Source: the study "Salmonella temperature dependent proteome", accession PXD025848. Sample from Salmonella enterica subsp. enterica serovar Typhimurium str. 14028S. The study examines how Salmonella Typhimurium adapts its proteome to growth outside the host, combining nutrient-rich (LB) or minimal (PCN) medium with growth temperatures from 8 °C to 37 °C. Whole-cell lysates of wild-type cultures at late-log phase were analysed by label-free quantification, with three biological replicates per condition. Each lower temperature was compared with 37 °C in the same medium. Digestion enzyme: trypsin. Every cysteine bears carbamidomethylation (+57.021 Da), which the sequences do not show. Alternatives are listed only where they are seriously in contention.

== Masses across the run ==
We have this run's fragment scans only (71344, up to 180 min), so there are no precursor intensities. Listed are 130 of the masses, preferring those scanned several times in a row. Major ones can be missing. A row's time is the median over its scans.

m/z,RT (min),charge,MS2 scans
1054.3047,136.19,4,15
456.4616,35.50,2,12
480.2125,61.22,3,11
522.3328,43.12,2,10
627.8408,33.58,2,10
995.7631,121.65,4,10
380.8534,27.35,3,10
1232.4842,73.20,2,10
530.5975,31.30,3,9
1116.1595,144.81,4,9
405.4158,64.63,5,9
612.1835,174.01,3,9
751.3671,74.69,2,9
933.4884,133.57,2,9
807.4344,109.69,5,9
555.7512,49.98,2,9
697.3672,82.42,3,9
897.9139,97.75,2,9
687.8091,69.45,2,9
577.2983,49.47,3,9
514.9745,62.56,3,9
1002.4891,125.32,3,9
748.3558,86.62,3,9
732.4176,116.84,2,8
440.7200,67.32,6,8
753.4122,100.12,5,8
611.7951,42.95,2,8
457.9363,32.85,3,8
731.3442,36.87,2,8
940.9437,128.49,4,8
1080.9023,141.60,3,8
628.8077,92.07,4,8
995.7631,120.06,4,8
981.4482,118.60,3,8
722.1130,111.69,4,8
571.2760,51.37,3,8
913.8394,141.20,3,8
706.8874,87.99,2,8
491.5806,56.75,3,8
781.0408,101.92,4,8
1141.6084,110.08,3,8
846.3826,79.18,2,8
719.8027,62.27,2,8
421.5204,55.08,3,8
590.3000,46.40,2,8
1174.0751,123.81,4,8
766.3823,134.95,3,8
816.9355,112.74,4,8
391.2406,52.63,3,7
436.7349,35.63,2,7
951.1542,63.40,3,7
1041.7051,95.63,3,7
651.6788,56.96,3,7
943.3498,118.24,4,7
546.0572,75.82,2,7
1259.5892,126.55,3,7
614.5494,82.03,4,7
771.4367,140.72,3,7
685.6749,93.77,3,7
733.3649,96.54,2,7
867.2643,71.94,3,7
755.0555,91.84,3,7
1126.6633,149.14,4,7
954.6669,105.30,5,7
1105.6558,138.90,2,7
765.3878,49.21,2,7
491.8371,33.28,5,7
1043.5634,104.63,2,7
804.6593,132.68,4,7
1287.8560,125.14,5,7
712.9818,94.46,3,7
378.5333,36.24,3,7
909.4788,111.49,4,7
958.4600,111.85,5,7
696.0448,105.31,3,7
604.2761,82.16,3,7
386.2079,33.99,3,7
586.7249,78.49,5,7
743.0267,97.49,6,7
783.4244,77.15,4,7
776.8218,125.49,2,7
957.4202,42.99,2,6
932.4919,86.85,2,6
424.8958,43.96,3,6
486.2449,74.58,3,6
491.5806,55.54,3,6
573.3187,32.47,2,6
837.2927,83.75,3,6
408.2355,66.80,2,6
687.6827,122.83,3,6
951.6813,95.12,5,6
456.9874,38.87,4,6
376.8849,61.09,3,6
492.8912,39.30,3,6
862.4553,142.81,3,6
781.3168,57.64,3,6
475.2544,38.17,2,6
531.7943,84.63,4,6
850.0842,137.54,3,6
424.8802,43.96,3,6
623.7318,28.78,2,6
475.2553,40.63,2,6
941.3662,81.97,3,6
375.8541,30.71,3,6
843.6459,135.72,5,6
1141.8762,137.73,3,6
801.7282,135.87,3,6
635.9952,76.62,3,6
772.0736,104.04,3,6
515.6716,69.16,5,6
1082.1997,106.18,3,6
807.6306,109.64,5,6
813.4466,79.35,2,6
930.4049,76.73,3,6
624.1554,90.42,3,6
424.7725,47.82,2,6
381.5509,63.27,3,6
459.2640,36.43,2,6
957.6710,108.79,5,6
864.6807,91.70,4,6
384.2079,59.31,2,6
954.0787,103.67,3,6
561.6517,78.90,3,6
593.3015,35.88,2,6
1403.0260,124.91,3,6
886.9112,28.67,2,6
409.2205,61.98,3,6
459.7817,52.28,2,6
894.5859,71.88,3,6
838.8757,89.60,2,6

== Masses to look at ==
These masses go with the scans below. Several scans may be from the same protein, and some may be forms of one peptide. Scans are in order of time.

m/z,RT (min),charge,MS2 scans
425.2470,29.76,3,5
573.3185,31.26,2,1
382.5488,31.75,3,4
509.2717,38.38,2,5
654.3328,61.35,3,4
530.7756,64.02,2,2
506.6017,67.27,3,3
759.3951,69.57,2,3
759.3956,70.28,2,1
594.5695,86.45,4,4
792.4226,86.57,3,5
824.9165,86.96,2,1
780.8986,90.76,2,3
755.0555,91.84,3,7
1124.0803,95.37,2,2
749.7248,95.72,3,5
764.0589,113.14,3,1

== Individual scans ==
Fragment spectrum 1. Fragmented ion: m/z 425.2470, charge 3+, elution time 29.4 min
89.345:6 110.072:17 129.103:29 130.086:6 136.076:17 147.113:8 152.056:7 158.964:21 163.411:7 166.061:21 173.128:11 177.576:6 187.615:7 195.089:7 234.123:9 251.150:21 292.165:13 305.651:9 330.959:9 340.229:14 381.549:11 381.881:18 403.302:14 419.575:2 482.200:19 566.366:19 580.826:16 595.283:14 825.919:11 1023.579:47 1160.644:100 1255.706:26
Peak annotations:
* 147.113 = y1 +K
* 403.302 = y3 +KK
* 566.366 = y4 +Y
* 340.229 = y5^2+ +I
* 1023.579 = y9
* 1160.644 = y10 +H
* 580.826 = y10^2+
* 251.150 = b2 +IH
* 595.283 = b6
* 129.103 = y1-H2O
* 130.086 = y1-NH3
* 419.575 = p-NH3^3+
* 195.089 = internal HG
* 292.165 = internal YK
* 110.072 = H immonium
* 136.076 = Y immonium
Putative peptide: IHGTADIYKKK
Posterior probability: 0.99
Other possibilities: n/a

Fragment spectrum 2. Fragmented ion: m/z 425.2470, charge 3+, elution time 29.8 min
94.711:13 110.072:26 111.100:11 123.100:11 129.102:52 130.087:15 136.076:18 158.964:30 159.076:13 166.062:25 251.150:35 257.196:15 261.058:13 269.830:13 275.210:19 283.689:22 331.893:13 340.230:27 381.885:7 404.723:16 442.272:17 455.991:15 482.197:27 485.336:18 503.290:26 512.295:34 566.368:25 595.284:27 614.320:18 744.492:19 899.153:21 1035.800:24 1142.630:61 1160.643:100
The same precursor as scan 1 and at about the same time. Recurring here: scan 1's b2, b6, y4, y5^2+ and y10.
Peak annotations:
* 275.210 = y2 +KK
* 566.368 = y4 +YK
* 283.689 = y4^2+
* 340.230 = y5^2+ +I
* 512.295 = y9^2+
* 1160.643 = y10 +H
* 251.150 = b2 +IH
* 595.284 = b6
* 129.102 = y1-H2O
* 130.087 = y1-NH3
* 257.196 = y2-H2O
* 503.290 = y9-H2O^2+
* 1142.630 = y10-H2O
* 159.076 = internal GT
* 110.072 = H immonium
* 136.076 = Y immonium
Putative peptide: IHGTADIYKKK
Posterior probability: 0.99
Other possibilities: n/a

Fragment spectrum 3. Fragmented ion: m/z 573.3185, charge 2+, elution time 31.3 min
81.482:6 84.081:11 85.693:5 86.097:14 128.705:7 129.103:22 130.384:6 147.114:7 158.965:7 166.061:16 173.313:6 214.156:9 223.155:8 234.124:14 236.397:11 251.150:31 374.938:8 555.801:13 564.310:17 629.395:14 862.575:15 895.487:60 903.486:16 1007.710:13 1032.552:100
Compared with scan 1, the neutral mass is about 128.10 Da lighter. Recurring here: scan 1's b2 and y1. Shifted by that mass: scan 1's y9 to 895.487 (y8 here), y10 to 1032.552 (y9 here).
Peak annotations:
* 147.114 = y1 +K
* 895.487 = y8
* 1032.552 = y9 +H
* 251.150 = b2 +IH
* 129.103 = y1-H2O
* 223.155 = a2
* 564.310 = p-H2O^2+
* 84.081 = K-NH3 immonium
* 86.097 = L/I immonium
Putative peptide: IHGTADIYKK
Posterior probability: 0.90
Other possibilities: n/a

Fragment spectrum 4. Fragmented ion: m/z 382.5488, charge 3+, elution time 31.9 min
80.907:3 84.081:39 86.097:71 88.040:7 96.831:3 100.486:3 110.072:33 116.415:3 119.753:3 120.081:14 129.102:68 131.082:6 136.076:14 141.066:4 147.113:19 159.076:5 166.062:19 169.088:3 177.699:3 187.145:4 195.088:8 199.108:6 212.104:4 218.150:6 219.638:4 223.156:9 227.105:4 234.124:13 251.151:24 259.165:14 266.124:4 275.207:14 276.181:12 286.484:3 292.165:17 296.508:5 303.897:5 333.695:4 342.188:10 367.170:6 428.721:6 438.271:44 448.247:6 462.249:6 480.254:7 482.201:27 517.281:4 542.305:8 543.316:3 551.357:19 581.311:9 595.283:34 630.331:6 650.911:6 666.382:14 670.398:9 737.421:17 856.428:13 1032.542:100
The same neutral mass as scan 3, in a different charge state. Recurring here: scan 3's b2, y1 and y9.
Peak annotations:
* 147.113 = y1 +K
* 275.207 = y2 +K
* 438.271 = y3 +Y
* 219.638 = y3^2+
* 551.357 = y4 +I
* 276.181 = y4^2+
* 666.382 = y5 +D
* 333.695 = y5^2+
* 737.421 = y6 +A
* 448.247 = y8^2+ +GT
* 1032.542 = y9 +H
* 251.151 = b2 +IH
* 480.254 = b5 +GTA
* 595.283 = b6 +D
* 129.102 = y1-H2O
* 462.249 = b5-H2O
* 223.156 = a2
* 131.082 = internal GT-CO
* 141.066 = internal GT-H2O
* 159.076 = internal GT
* 195.088 = internal HG
* 292.165 = internal YK
* 367.170 = internal HGTA
* 84.081 = K-NH3 immonium
* 86.097 = L/I immonium
* 88.040 = D immonium
* 110.072 = H immonium
* 136.076 = Y immonium
Putative peptide: IHGTADIYKK
Posterior probability: 0.99
Other possibilities: n/a

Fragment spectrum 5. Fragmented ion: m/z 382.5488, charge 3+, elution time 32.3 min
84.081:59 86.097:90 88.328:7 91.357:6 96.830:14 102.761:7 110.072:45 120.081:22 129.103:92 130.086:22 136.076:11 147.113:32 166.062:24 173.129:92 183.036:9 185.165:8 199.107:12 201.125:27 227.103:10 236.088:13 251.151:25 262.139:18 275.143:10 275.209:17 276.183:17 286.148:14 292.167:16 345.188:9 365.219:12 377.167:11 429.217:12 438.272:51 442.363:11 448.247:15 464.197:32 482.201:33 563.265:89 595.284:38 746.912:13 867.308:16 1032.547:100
Same precursor as scan 4 and at about the same time. Recurring here: that scan's b2, b6, y1, y2, y3, y4^2+, y8^2+ and y9.
Peak annotations:
* 147.113 = y1 +K
* 275.209 = y2 +K
* 438.272 = y3 +Y
* 276.183 = y4^2+ +I
* 448.247 = y8^2+
* 1032.547 = y9 +H
* 251.151 = b2 +IH
* 595.284 = b6
* 129.103 = y1-H2O
* 130.086 = y1-NH3
* 84.081 = K-NH3 immonium
* 86.097 = L/I immonium
* 110.072 = H immonium
* 136.076 = Y immonium
Putative peptide: IHGTADIYKK
Posterior probability: 0.99
Other possibilities: n/a

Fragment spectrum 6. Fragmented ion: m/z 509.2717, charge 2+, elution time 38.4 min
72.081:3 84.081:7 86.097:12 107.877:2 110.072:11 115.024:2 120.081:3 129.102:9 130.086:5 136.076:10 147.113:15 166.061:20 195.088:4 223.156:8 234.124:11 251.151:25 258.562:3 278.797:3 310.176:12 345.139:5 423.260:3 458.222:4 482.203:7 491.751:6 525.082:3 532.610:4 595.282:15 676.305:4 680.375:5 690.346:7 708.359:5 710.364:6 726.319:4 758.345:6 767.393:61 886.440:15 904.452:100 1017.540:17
Against scan 3, the neutral mass is about 128.09 Da lighter. Shared peaks include that scan's b2 and y1. Moved by the same mass: scan 3's y8 to 767.393 (y7 here), y9 to 904.452 (y8 here).
Peak annotations:
* 147.113 = y1 +K
* 310.176 = y2 +Y
* 423.260 = y3 +I
* 767.393 = y7
* 904.452 = y8 +H
* 251.151 = b2 +IH
* 595.282 = b6
* 129.102 = y1-H2O
* 130.086 = y1-NH3
* 886.440 = y8-H2O
* 223.156 = a2
* 1017.540 = p
* 195.088 = internal HG
* 345.139 = internal GTAD
* 84.081 = K-NH3 immonium
* 86.097 = L/I immonium
* 110.072 = H immonium
* 136.076 = Y immonium
Putative peptide: IHGTADIYK
Posterior probability: 0.99
Other possibilities: n/a

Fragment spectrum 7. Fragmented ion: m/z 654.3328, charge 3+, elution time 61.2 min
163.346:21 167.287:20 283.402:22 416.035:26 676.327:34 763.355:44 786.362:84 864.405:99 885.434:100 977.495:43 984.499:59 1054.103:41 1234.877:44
Peak annotations:
* 676.327 = y6
* 763.355 = y7 +S
* 864.405 = y8 +T
* 977.495 = y9 +L
* 786.362 = b8
* 885.434 = b9 +V
* 984.499 = b10 +V
Putative peptide: ADEKGADVVVLTSGQTENK
Posterior probability: 0.90
Other possibilities: n/a

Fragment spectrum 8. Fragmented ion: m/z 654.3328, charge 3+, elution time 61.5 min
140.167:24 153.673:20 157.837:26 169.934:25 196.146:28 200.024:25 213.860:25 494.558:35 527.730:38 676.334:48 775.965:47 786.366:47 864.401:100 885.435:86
Same precursor as scan 7 and at about the same time. Recurring here: that scan's b8, b9, y6 and y8.
Peak annotations:
* 676.334 = y6
* 864.401 = y8 +TS
* 786.366 = b8
* 885.435 = b9 +V
Putative peptide: ADEKGADVVVLTSGQTENK
Posterior probability: 0.60
Other possibilities: n/a

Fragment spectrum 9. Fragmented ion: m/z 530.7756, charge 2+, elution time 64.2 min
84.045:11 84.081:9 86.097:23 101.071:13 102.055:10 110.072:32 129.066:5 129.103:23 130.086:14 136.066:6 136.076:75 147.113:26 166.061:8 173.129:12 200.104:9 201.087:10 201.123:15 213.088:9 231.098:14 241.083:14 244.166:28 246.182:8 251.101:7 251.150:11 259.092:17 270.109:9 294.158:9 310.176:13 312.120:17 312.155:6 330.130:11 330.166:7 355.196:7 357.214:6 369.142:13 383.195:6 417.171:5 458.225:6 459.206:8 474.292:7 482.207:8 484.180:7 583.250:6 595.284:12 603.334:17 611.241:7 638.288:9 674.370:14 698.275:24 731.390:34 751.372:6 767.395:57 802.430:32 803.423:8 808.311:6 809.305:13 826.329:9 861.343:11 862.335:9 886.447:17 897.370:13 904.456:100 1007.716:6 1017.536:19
Compared with scan 6, this peptide measures about 43.01 Da heavier. The peaks in common include that scan's y1, y2, y7 and y8. Moved by the same mass: that scan's b2 to 294.158, b6 to 638.288.
Peak annotations:
* 147.113 = y1 +K
* 310.176 = y2 +Y
* 767.395 = y7
* 904.456 = y8 +H
* 294.158 = b2 +[Carbamyl]-IH
* 638.288 = b6
* 751.372 = b7 +I
* 130.086 = y1-NH3
* 886.447 = y8-H2O
* 129.103 = a1
* 84.081 = K-NH3 immonium
* 86.097 = L/I immonium
* 110.072 = H immonium
* 136.076 = Y immonium
Putative peptide: [Carbamyl]-IHGTADIYK
Posterior probability: 0.85
Other possibilities: n/a

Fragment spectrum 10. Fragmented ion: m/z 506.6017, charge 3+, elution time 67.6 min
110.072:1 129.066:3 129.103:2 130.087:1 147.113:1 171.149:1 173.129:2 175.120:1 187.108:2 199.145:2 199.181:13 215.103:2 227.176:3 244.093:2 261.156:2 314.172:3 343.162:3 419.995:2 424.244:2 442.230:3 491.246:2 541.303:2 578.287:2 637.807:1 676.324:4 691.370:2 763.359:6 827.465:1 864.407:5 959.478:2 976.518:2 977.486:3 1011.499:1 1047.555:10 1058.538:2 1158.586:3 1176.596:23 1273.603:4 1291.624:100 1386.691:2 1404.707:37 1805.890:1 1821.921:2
Relative to scan 7, the neutral mass is about 443.19 Da lighter. Recurring here: scan 7's y6, y7, y8 and y9. Moved by the same mass: that scan's b8 to 343.162 (b4 here), b9 to 442.230 (b5 here), b10 to 541.303 (b6 here).
Peak annotations:
* 147.113 = y1 +K
* 261.156 = y2 +N
* 491.246 = y4 +TE
* 676.324 = y6 +GQ
* 763.359 = y7 +S
* 864.407 = y8 +T
* 977.486 = y9 +L
* 129.066 = b2 +GA
* 244.093 = b3 +D
* 343.162 = b4 +V
* 442.230 = b5 +V
* 541.303 = b6 +V
* 129.103 = y1-H2O
* 130.087 = y1-NH3
* 959.478 = y9-H2O
Putative peptide: GADVVVLTSGQTENK
Posterior probability: 0.90
Other possibilities: n/a

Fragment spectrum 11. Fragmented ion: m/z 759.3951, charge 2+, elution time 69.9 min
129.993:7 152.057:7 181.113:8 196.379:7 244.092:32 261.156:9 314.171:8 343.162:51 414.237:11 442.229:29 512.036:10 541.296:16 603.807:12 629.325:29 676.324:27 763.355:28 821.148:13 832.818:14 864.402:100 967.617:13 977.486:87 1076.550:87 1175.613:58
Same neutral mass as scan 10, in a different charge state, but 2 min later. The peaks in common include scan 10's b4, b5, b6, y2, y6, y7, y8 and y9.
Peak annotations:
* 261.156 = y2 +NK
* 676.324 = y6
* 763.355 = y7 +S
* 864.402 = y8 +T
* 977.486 = y9 +L
* 1076.550 = y10 +V
* 1175.613 = y11 +V
* 244.092 = b3 +GAD
* 343.162 = b4 +V
* 442.229 = b5 +V
* 541.296 = b6 +V
* 414.237 = a5
* 314.171 = internal DVV
Putative peptide: GADVVVLTSGQTENK
Posterior probability: 0.99
Other possibilities: n/a

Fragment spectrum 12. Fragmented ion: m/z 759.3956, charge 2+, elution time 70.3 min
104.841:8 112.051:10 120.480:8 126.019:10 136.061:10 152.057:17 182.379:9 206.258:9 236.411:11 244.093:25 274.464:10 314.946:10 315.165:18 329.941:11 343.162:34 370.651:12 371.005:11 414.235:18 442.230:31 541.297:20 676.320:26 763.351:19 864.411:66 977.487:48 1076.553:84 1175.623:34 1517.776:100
The same precursor as scan 11 and at about the same time. Recurring here: scan 11's b5, b6, y6, y7, y8, y9, y10 and y11.
Peak annotations:
* 676.320 = y6
* 763.351 = y7 +S
* 864.411 = y8 +T
* 977.487 = y9 +L
* 1076.553 = y10 +V
* 1175.623 = y11 +V
* 244.093 = b3 +GAD
* 343.162 = b4 +V
* 442.230 = b5 +V
* 541.297 = b6 +V
* 315.165 = a4
* 414.235 = a5
* 1517.776 = p
Putative peptide: GADVVVLTSGQTENK
Posterior probability: 0.99
Other possibilities: n/a

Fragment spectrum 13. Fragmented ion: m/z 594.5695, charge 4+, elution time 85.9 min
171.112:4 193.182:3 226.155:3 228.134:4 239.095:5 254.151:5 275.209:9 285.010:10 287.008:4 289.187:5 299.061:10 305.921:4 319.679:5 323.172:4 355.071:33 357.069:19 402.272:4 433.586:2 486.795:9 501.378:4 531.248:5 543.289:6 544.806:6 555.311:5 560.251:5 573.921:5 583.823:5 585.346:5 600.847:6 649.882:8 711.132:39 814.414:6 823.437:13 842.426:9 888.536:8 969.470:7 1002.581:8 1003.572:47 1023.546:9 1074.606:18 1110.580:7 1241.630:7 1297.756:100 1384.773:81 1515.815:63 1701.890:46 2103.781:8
Peak annotations:
* 275.209 = y2 +KK
* 501.378 = y4 +LI
* 486.795 = y8^2+
* 600.847 = y10^2+ +LD
* 1297.756 = y11 +P
* 1384.773 = y12 +S
* 1515.815 = y13 +M
* 1701.890 = y15 +GE
* 171.112 = b2 +IG
* 814.414 = y14-NH3^2+
* 254.151 = b3-H2O
* 555.311 = b6-H2O
* 842.426 = b9-H2O
Putative peptide: IGTISTTGEMSPLDAREDLIKK
Posterior probability: 0.90
Other possibilities: n/a

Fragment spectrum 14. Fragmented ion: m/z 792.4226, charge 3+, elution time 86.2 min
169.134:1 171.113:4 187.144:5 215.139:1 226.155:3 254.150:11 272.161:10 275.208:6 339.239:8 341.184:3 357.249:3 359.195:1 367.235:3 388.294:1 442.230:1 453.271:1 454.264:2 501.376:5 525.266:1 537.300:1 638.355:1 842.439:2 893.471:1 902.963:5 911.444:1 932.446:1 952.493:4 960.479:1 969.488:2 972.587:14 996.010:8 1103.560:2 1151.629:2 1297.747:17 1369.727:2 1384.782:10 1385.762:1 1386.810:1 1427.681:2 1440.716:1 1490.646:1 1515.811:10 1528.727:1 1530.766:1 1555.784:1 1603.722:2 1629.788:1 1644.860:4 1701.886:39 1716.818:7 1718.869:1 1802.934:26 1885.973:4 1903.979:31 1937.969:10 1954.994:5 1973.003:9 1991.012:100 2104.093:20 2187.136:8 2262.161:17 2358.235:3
The same neutral mass as scan 13, at another charge and at about the same time. Shared peaks include that scan's b2, y2, y4, y11, y12, y13 and y15.
Peak annotations:
* 275.208 = y2 +KK
* 388.294 = y3 +I
* 501.376 = y4 +L
* 972.587 = y8
* 1297.747 = y11 +PLD
* 1384.782 = y12 +S
* 1515.811 = y13 +M
* 1644.860 = y14 +E
* 1701.886 = y15 +G
* 1802.934 = y16 +T
* 1903.979 = y17 +T
* 952.493 = y17^2+
* 1991.012 = y18 +S
* 996.010 = y18^2+
* 2104.093 = y19 +I
* 2262.161 = y21 +GT
* 171.113 = b2 +IG
* 272.161 = b3 +T
* 1885.973 = y17-H2O
* 1973.003 = y18-H2O
* 2187.136 = y20-H2O
* 254.150 = b3-H2O
* 367.235 = b4-H2O
* 454.264 = b5-H2O
* 187.144 = internal TI-CO
* 215.139 = internal TI
* 359.195 = internal GTIS
Putative peptide: IGTISTTGEMSPLDAREDLIKK
Posterior probability: 0.99
Other possibilities: n/a

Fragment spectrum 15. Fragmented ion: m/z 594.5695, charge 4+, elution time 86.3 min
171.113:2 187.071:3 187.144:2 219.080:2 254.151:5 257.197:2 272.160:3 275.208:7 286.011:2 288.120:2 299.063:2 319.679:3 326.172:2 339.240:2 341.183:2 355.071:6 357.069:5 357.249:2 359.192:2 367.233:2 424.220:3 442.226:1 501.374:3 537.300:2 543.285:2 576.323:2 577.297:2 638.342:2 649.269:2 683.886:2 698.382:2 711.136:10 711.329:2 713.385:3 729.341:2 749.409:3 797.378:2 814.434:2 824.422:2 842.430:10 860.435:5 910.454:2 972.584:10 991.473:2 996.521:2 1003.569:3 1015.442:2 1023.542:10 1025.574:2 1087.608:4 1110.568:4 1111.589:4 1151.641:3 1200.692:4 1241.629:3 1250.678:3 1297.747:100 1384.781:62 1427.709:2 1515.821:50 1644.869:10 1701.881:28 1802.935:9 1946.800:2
Same precursor as scan 13 and at about the same time. Shared peaks include that scan's b2, y2, y4, y11, y12, y13 and y15.
Peak annotations:
* 275.208 = y2 +KK
* 501.374 = y4 +LI
* 972.584 = y8
* 1087.608 = y9 +D
* 1200.692 = y10 +L
* 1297.747 = y11 +P
* 1384.781 = y12 +S
* 1515.821 = y13 +M
* 1644.869 = y14 +E
* 1701.881 = y15 +G
* 1802.935 = y16 +T
* 171.113 = b2 +IG
* 272.160 = b3 +T
* 860.435 = b9
* 991.473 = b10 +M
* 257.197 = y2-H2O
* 683.886 = y12-H2O^2+
* 749.409 = y13-H2O^2+
* 254.151 = b3-H2O
* 367.233 = b4-H2O
* 713.385 = b8-H2O
* 842.430 = b9-H2O
* 187.071 = internal GE
* 219.080 = internal MS
* 288.120 = internal TGE
* 326.172 = internal PLD
* 359.192 = internal GTIS
Putative peptide: IGTISTTGEMSPLDAREDLIKK
Posterior probability: 0.99
Other possibilities: n/a

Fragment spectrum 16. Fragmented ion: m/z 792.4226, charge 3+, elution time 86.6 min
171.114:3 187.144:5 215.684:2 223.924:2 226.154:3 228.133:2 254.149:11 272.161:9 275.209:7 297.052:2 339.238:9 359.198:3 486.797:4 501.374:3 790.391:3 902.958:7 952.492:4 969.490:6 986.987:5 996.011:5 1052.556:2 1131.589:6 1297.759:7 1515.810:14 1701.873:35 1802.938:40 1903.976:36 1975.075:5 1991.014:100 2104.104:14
Same precursor as scan 14 and at about the same time. Shared peaks include scan 14's y13, y15, y16, y17, y17^2+, y18, y18^2+ and y19.
Peak annotations:
* 275.209 = y2 +KK
* 501.374 = y4 +LI
* 486.797 = y8^2+
* 1297.759 = y11 +PLD
* 1515.810 = y13 +MS
* 1701.873 = y15 +GE
* 1802.938 = y16 +T
* 1903.976 = y17 +T
* 952.492 = y17^2+
* 1991.014 = y18 +S
* 996.011 = y18^2+
* 2104.104 = y19 +I
* 1052.556 = y19^2+
* 1131.589 = y21^2+ +GT
* 171.114 = b2 +IG
* 272.161 = b3 +T
* 254.149 = b3-H2O
Putative peptide: IGTISTTGEMSPLDAREDLIKK
Posterior probability: 0.99
Other possibilities: n/a

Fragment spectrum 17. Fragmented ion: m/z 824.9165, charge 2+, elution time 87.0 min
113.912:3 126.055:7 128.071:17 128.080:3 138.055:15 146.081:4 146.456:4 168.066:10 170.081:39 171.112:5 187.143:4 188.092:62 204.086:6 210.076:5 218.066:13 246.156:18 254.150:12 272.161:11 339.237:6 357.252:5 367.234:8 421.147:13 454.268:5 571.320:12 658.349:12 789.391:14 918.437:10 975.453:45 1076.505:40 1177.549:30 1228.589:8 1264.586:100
Relative to scan 14, the neutral mass is about 726.43 Da lighter. Shared peaks include scan 14's b2 and b3. Moved by the same mass: that scan's y8 to 246.156 (y2 here), y11 to 571.320 (y5 here), y12 to 658.349 (y6 here), y13 to 789.391 (y7 here), y14 to 918.437 (y8 here).
Peak annotations:
* 246.156 = y2 +AR
* 571.320 = y5 +PLD
* 658.349 = y6 +S
* 789.391 = y7 +M
* 918.437 = y8 +E
* 975.453 = y9 +G
* 1076.505 = y10 +T
* 1177.549 = y11 +T
* 1264.586 = y12 +S
* 171.112 = b2 +IG
* 272.161 = b3 +T
* 254.150 = b3-H2O
* 367.234 = b4-H2O
* 454.268 = b5-H2O
Putative peptide: IGTISTTGEMSPLDAR
Posterior probability: 0.99
Other possibilities: n/a

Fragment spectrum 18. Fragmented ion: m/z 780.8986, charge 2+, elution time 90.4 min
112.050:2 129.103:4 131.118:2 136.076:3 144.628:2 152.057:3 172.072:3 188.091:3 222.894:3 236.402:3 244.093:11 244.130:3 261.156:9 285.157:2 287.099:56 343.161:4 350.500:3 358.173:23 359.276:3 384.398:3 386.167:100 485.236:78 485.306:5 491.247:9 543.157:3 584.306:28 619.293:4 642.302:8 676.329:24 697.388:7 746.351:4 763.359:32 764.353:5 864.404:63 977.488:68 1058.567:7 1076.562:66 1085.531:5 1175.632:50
Against scan 10, the neutral mass is about 43.00 Da heavier. Recurring here: that scan's y2, y4, y6, y7, y8 and y9. Moved by the same mass: scan 10's b3 to 287.099, b4 to 386.167, b5 to 485.236, b6 to 584.306.
Peak annotations:
* 261.156 = y2 +NK
* 491.247 = y4 +TE
* 676.329 = y6 +GQ
* 763.359 = y7 +S
* 864.404 = y8 +T
* 977.488 = y9 +L
* 1076.562 = y10 +V
* 1175.632 = y11 +V
* 172.072 = b2 +[Carbamyl]-GA
* 287.099 = b3 +D
* 386.167 = b4 +V
* 485.236 = b5 +V
* 584.306 = b6 +V
* 697.388 = b7 +L
* 129.103 = y1-H2O
* 244.130 = y2-NH3
* 358.173 = a4
* 244.093 = internal EN
Putative peptide: [Carbamyl]-GADVVVLTSGQTENK
Posterior probability: 0.90
Other possibilities: n/a

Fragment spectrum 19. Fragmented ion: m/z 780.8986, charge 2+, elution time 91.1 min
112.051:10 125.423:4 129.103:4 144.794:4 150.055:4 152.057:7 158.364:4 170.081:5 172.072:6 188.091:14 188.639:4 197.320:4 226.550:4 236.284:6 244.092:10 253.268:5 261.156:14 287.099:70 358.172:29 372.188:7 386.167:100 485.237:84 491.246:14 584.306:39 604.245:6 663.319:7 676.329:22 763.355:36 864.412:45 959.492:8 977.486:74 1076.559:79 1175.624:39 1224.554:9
Same precursor as scan 18. Shared peaks include that scan's y2, y4, y6, y7, y8, y9, y10 and y11.
Peak annotations:
* 261.156 = y2 +NK
* 491.246 = y4 +TE
* 676.329 = y6 +GQ
* 763.355 = y7 +S
* 864.412 = y8 +T
* 977.486 = y9 +L
* 1076.559 = y10 +V
* 1175.624 = y11 +V
* 172.072 = b2 +[Carbamyl]-GA
* 287.099 = b3 +D
* 386.167 = b4 +V
* 485.237 = b5 +V
* 584.306 = b6 +V
* 129.103 = y1-H2O
* 372.188 = y3-H2O
* 358.172 = a4
* 244.092 = internal EN
Putative peptide: [Carbamyl]-GADVVVLTSGQTENK
Posterior probability: 0.90
Other possibilities: n/a

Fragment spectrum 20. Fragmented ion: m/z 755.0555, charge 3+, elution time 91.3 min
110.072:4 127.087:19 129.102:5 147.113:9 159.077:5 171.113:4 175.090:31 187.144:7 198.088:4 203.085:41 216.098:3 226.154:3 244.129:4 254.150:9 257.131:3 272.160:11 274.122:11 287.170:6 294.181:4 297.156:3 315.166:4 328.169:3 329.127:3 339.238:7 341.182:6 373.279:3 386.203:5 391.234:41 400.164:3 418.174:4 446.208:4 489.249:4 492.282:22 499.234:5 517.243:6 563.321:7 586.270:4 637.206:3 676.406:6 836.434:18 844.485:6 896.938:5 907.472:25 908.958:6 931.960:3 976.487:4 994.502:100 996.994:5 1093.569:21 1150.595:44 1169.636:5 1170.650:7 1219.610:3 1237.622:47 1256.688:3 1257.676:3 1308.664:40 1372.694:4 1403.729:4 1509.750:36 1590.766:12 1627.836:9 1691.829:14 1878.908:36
Against scan 14, this peptide measures about 112.10 Da lighter. Recurring here: scan 14's b2 and b3. Moved by the same mass: that scan's y13 to 1403.729 (y12 here), y18 to 1878.908 (y17 here).
Peak annotations:
* 147.113 = y1 +K
* 373.279 = y3 +LI
* 187.144 = y3^2+
* 844.485 = y7
* 1169.636 = y10 +PLD
* 1256.688 = y11 +S
* 1403.729 = y12 +M[Oxidation]
* 1878.908 = y17
* 171.113 = b2 +IG
* 272.160 = b3 +T
* 129.102 = y1-H2O
* 254.150 = b3-H2O
* 1170.650 = y10 isotope
Putative peptide: IGTISTTGEM[Oxidation]SPLDAREDLIK
Posterior probability: 0.90
Other possibilities: n/a
Probable second peptide in the scan: AMASGVSACLATPFK, 2+, precursor 755.87. Ions: b2 203.085, b3 274.122, y2 294.181, y3 391.234, b5 418.174, y4 492.282, b6 517.243, y5 563.321, y6 676.406, y7 836.434, y8 907.472, y9 994.502, y10 1093.569, y11 1150.595, y12 1237.622, y13 1308.664

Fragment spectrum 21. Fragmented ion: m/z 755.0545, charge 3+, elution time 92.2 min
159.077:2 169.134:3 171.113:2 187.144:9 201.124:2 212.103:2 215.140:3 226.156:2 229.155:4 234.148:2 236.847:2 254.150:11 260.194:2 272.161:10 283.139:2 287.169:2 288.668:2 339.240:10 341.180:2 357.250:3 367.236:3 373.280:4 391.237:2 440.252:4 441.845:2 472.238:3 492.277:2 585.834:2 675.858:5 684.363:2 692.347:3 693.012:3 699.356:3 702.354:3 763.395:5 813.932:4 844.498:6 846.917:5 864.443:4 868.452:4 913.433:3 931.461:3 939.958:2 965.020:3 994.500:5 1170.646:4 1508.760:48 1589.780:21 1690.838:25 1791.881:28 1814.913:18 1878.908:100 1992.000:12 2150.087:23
The same precursor as scan 20. The peaks in common include scan 20's b2, b3, y3, y3^2+, y7 and y17.
Peak annotations:
* 260.194 = y2 +IK
* 373.280 = y3 +L
* 187.144 = y3^2+
* 844.498 = y7
* 702.354 = y12^2+
* 1589.780 = y14 +GE
* 1690.838 = y15 +T
* 1791.881 = y16 +T
* 1878.908 = y17 +S
* 939.958 = y17^2+
* 1992.000 = y18 +I
* 2150.087 = y20 +GT
* 171.113 = b2 +IG
* 272.161 = b3 +T
* 1814.913 = y17-CH4SO
* 931.461 = y17-NH3^2+
* 254.150 = b3-H2O
* 367.236 = b4-H2O
* 159.077 = internal GT
* 201.124 = internal IS
* 215.140 = internal TI
Putative peptide: IGTISTTGEM[Oxidation]SPLDAREDLIK
Posterior probability: 0.99
Other possibilities: n/a

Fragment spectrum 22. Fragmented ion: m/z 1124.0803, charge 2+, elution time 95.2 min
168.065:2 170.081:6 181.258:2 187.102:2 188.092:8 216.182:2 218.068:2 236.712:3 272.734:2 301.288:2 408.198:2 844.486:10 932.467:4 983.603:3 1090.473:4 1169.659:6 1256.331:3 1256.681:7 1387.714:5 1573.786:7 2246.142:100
Compared with scan 20, this peptide measures about 16.00 Da lighter. Recurring here: scan 20's y7, y10 and y11. Shifted by that mass: scan 20's y12 to 1387.714.
Peak annotations:
* 844.486 = y7
* 1169.659 = y10 +PLD
* 1256.681 = y11 +S
* 1387.714 = y12 +M
* 1573.786 = y14 +GE
Putative peptide: IGTISTTGEMSPLDAREDLIK
Posterior probability: 0.90
Other possibilities: n/a

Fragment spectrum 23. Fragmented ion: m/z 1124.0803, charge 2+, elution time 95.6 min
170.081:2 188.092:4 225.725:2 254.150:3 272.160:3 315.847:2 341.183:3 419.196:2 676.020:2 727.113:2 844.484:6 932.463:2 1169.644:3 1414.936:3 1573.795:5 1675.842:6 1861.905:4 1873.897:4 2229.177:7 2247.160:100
The same precursor as scan 22 and at about the same time. Recurring here: scan 22's y7, y10 and y14.
Peak annotations:
* 844.484 = y7
* 1169.644 = y10 +PLD
* 1573.795 = y14
* 272.160 = b3 +IGT
* 254.150 = b3-H2O
* 2247.160 = p
Putative peptide: IGTISTTGEMSPLDAREDLIK
Posterior probability: 0.60
Other possibilities: n/a

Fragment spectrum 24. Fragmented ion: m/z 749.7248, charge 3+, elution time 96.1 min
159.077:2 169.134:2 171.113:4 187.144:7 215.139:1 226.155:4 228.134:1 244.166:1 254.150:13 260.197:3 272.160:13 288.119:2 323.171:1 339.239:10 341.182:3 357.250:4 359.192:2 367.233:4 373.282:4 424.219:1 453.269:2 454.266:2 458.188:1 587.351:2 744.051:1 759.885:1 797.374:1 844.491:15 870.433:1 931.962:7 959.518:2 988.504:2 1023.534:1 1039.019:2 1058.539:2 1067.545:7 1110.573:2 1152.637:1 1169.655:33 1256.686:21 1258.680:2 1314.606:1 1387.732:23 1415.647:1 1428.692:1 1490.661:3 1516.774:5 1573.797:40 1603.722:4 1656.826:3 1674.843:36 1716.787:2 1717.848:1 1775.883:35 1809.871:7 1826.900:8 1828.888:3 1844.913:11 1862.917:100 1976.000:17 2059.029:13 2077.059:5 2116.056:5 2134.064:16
Same neutral mass as scan 22, in a different charge state. The peaks in common include that scan's y7, y10, y11, y12 and y14.
Peak annotations:
* 260.197 = y2 +IK
* 373.282 = y3 +L
* 187.144 = y3^2+
* 844.491 = y7
* 959.518 = y8 +D
* 1169.655 = y10 +PL
* 1256.686 = y11 +S
* 1387.732 = y12 +M
* 1516.774 = y13 +E
* 1573.797 = y14 +G
* 1674.843 = y15 +T
* 1775.883 = y16 +T
* 1862.917 = y17 +S
* 931.962 = y17^2+
* 1976.000 = y18 +I
* 988.504 = y18^2+
* 2077.059 = y19 +T
* 1039.019 = y19^2+
* 2134.064 = y20 +G
* 1067.545 = y20^2+
* 171.113 = b2 +IG
* 272.160 = b3 +T
* 1152.637 = y10-NH3
* 1656.826 = y15-H2O
* 1844.913 = y17-H2O
* 2059.029 = y19-H2O
* 2116.056 = y20-H2O
* 1058.539 = y20-H2O^2+
* 254.150 = b3-H2O
* 367.233 = b4-H2O
* 454.266 = b5-H2O
* 244.166 = a3
* 744.051 = p-NH3^3+
* 159.077 = internal GT
* 215.139 = internal TI
* 288.119 = internal TGE
* 359.192 = internal GTIS
Putative peptide: IGTISTTGEMSPLDAREDLIK
Posterior probability: 0.99
Other possibilities: n/a

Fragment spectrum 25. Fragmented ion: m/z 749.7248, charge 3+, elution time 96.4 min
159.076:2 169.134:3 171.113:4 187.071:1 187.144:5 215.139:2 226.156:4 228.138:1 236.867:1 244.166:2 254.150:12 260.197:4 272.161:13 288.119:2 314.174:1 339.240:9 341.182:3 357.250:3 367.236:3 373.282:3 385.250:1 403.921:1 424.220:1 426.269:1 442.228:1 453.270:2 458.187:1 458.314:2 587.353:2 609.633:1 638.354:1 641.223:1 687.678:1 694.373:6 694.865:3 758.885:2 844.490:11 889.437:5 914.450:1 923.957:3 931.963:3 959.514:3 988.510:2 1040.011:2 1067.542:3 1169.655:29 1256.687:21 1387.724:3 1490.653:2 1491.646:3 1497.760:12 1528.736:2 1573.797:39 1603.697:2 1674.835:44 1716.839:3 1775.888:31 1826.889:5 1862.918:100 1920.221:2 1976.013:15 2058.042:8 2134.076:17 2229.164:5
Same precursor as scan 24 and at about the same time. Shared peaks include that scan's y15, y16, y17, y17^2+, y18, y18^2+, y20 and y20^2+.
Peak annotations:
* 260.197 = y2 +IK
* 373.282 = y3 +L
* 187.144 = y3^2+
* 844.490 = y7
* 959.514 = y8 +D
* 1169.655 = y10 +PL
* 1256.687 = y11 +S
* 1387.724 = y12 +M
* 694.373 = y12^2+
* 758.885 = y13^2+ +E
* 1573.797 = y14 +G
* 1674.835 = y15 +T
* 1775.888 = y16 +T
* 1862.918 = y17 +S
* 931.963 = y17^2+
* 1976.013 = y18 +I
* 988.510 = y18^2+
* 2134.076 = y20 +GT
* 1067.542 = y20^2+
* 171.113 = b2 +IG
* 272.161 = b3 +T
* 254.150 = b3-H2O
* 367.236 = b4-H2O
* 244.166 = a3
* 159.076 = internal GT
* 187.071 = internal GE
* 215.139 = internal TI
* 288.119 = internal TGE
Putative peptide: IGTISTTGEMSPLDAREDLIK
Posterior probability: 0.99
Other possibilities: n/a

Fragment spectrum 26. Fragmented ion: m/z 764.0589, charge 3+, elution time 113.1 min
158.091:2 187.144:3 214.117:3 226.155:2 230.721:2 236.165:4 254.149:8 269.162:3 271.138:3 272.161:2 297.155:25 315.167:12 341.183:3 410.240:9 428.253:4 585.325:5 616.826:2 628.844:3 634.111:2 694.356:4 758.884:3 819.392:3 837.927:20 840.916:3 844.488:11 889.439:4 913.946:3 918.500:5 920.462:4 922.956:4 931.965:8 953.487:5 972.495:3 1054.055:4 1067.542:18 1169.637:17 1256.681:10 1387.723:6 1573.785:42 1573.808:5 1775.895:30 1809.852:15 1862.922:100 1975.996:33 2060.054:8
Against scan 24, this peptide measures about 43.00 Da heavier. Recurring here: scan 24's y11, y12, y14, y16, y17, y17^2+, y18 and y20^2+. Moved by the same mass: scan 24's b2 to 214.117, b3 to 315.167.
Peak annotations:
* 187.144 = y3^2+ +LIK
* 844.488 = y7
* 1169.637 = y10 +PLD
* 585.325 = y10^2+
* 1256.681 = y11 +S
* 628.844 = y11^2+
* 1387.723 = y12 +M
* 694.356 = y12^2+
* 758.884 = y13^2+ +E
* 1573.785 = y14 +G
* 837.927 = y15^2+ +T
* 1775.895 = y16 +T
* 1862.922 = y17 +S
* 931.965 = y17^2+
* 1975.996 = y18 +I
* 1067.542 = y20^2+ +GT
* 214.117 = b2 +[Carbamyl]-IG
* 315.167 = b3 +T
* 428.253 = b4 +I
* 922.956 = y17-H2O^2+
* 2060.054 = y19-NH3
* 297.155 = b3-H2O
* 410.240 = b4-H2O
* 254.149 = internal GTI-H2O
* 272.161 = internal GTI
Putative peptide: [Carbamyl]-IGTISTTGEMSPLDAREDLIK
Posterior probability: 0.85
Other possibilities: n/a

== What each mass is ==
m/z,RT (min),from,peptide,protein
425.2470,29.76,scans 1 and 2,IHGTADIYKKK,yahO
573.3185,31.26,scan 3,IHGTADIYKK,yahO
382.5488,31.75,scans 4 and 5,IHGTADIYKK,yahO
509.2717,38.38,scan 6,IHGTADIYK,yahO
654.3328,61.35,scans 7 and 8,ADEKGADVVVLTSGQTENK,yahO
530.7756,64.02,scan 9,[Carbamyl]-IHGTADIYK,yahO
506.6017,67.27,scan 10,GADVVVLTSGQTENK,yahO
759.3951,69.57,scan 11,GADVVVLTSGQTENK,yahO
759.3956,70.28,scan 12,GADVVVLTSGQTENK,yahO
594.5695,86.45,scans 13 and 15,IGTISTTGEMSPLDAREDLIKK,yahO
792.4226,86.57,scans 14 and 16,IGTISTTGEMSPLDAREDLIKK,yahO
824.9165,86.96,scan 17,IGTISTTGEMSPLDAR,yahO
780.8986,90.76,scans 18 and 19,[Carbamyl]-GADVVVLTSGQTENK,yahO
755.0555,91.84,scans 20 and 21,IGTISTTGEM[Oxidation]SPLDAREDLIK,yahO
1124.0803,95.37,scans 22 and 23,IGTISTTGEMSPLDAREDLIK,yahO
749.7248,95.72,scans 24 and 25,IGTISTTGEMSPLDAREDLIK,yahO
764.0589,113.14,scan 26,[Carbamyl]-IGTISTTGEMSPLDAREDLIK,yahO

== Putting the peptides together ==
- Scans 1, 2, 3, 4, 5, 6, 7, 9, 10, 11, 12, 13, 14, 15, 16, 17, 18, 19, 20, 21, 22, 24, 25 and 26: 8 peptides of YdgH/BhsA/McbA-like domain-containing protein (yahO, A0A0F6AXH6). These scans cover residues 40-91 of its 91 residues. Scans 8 and 23 may belong here too.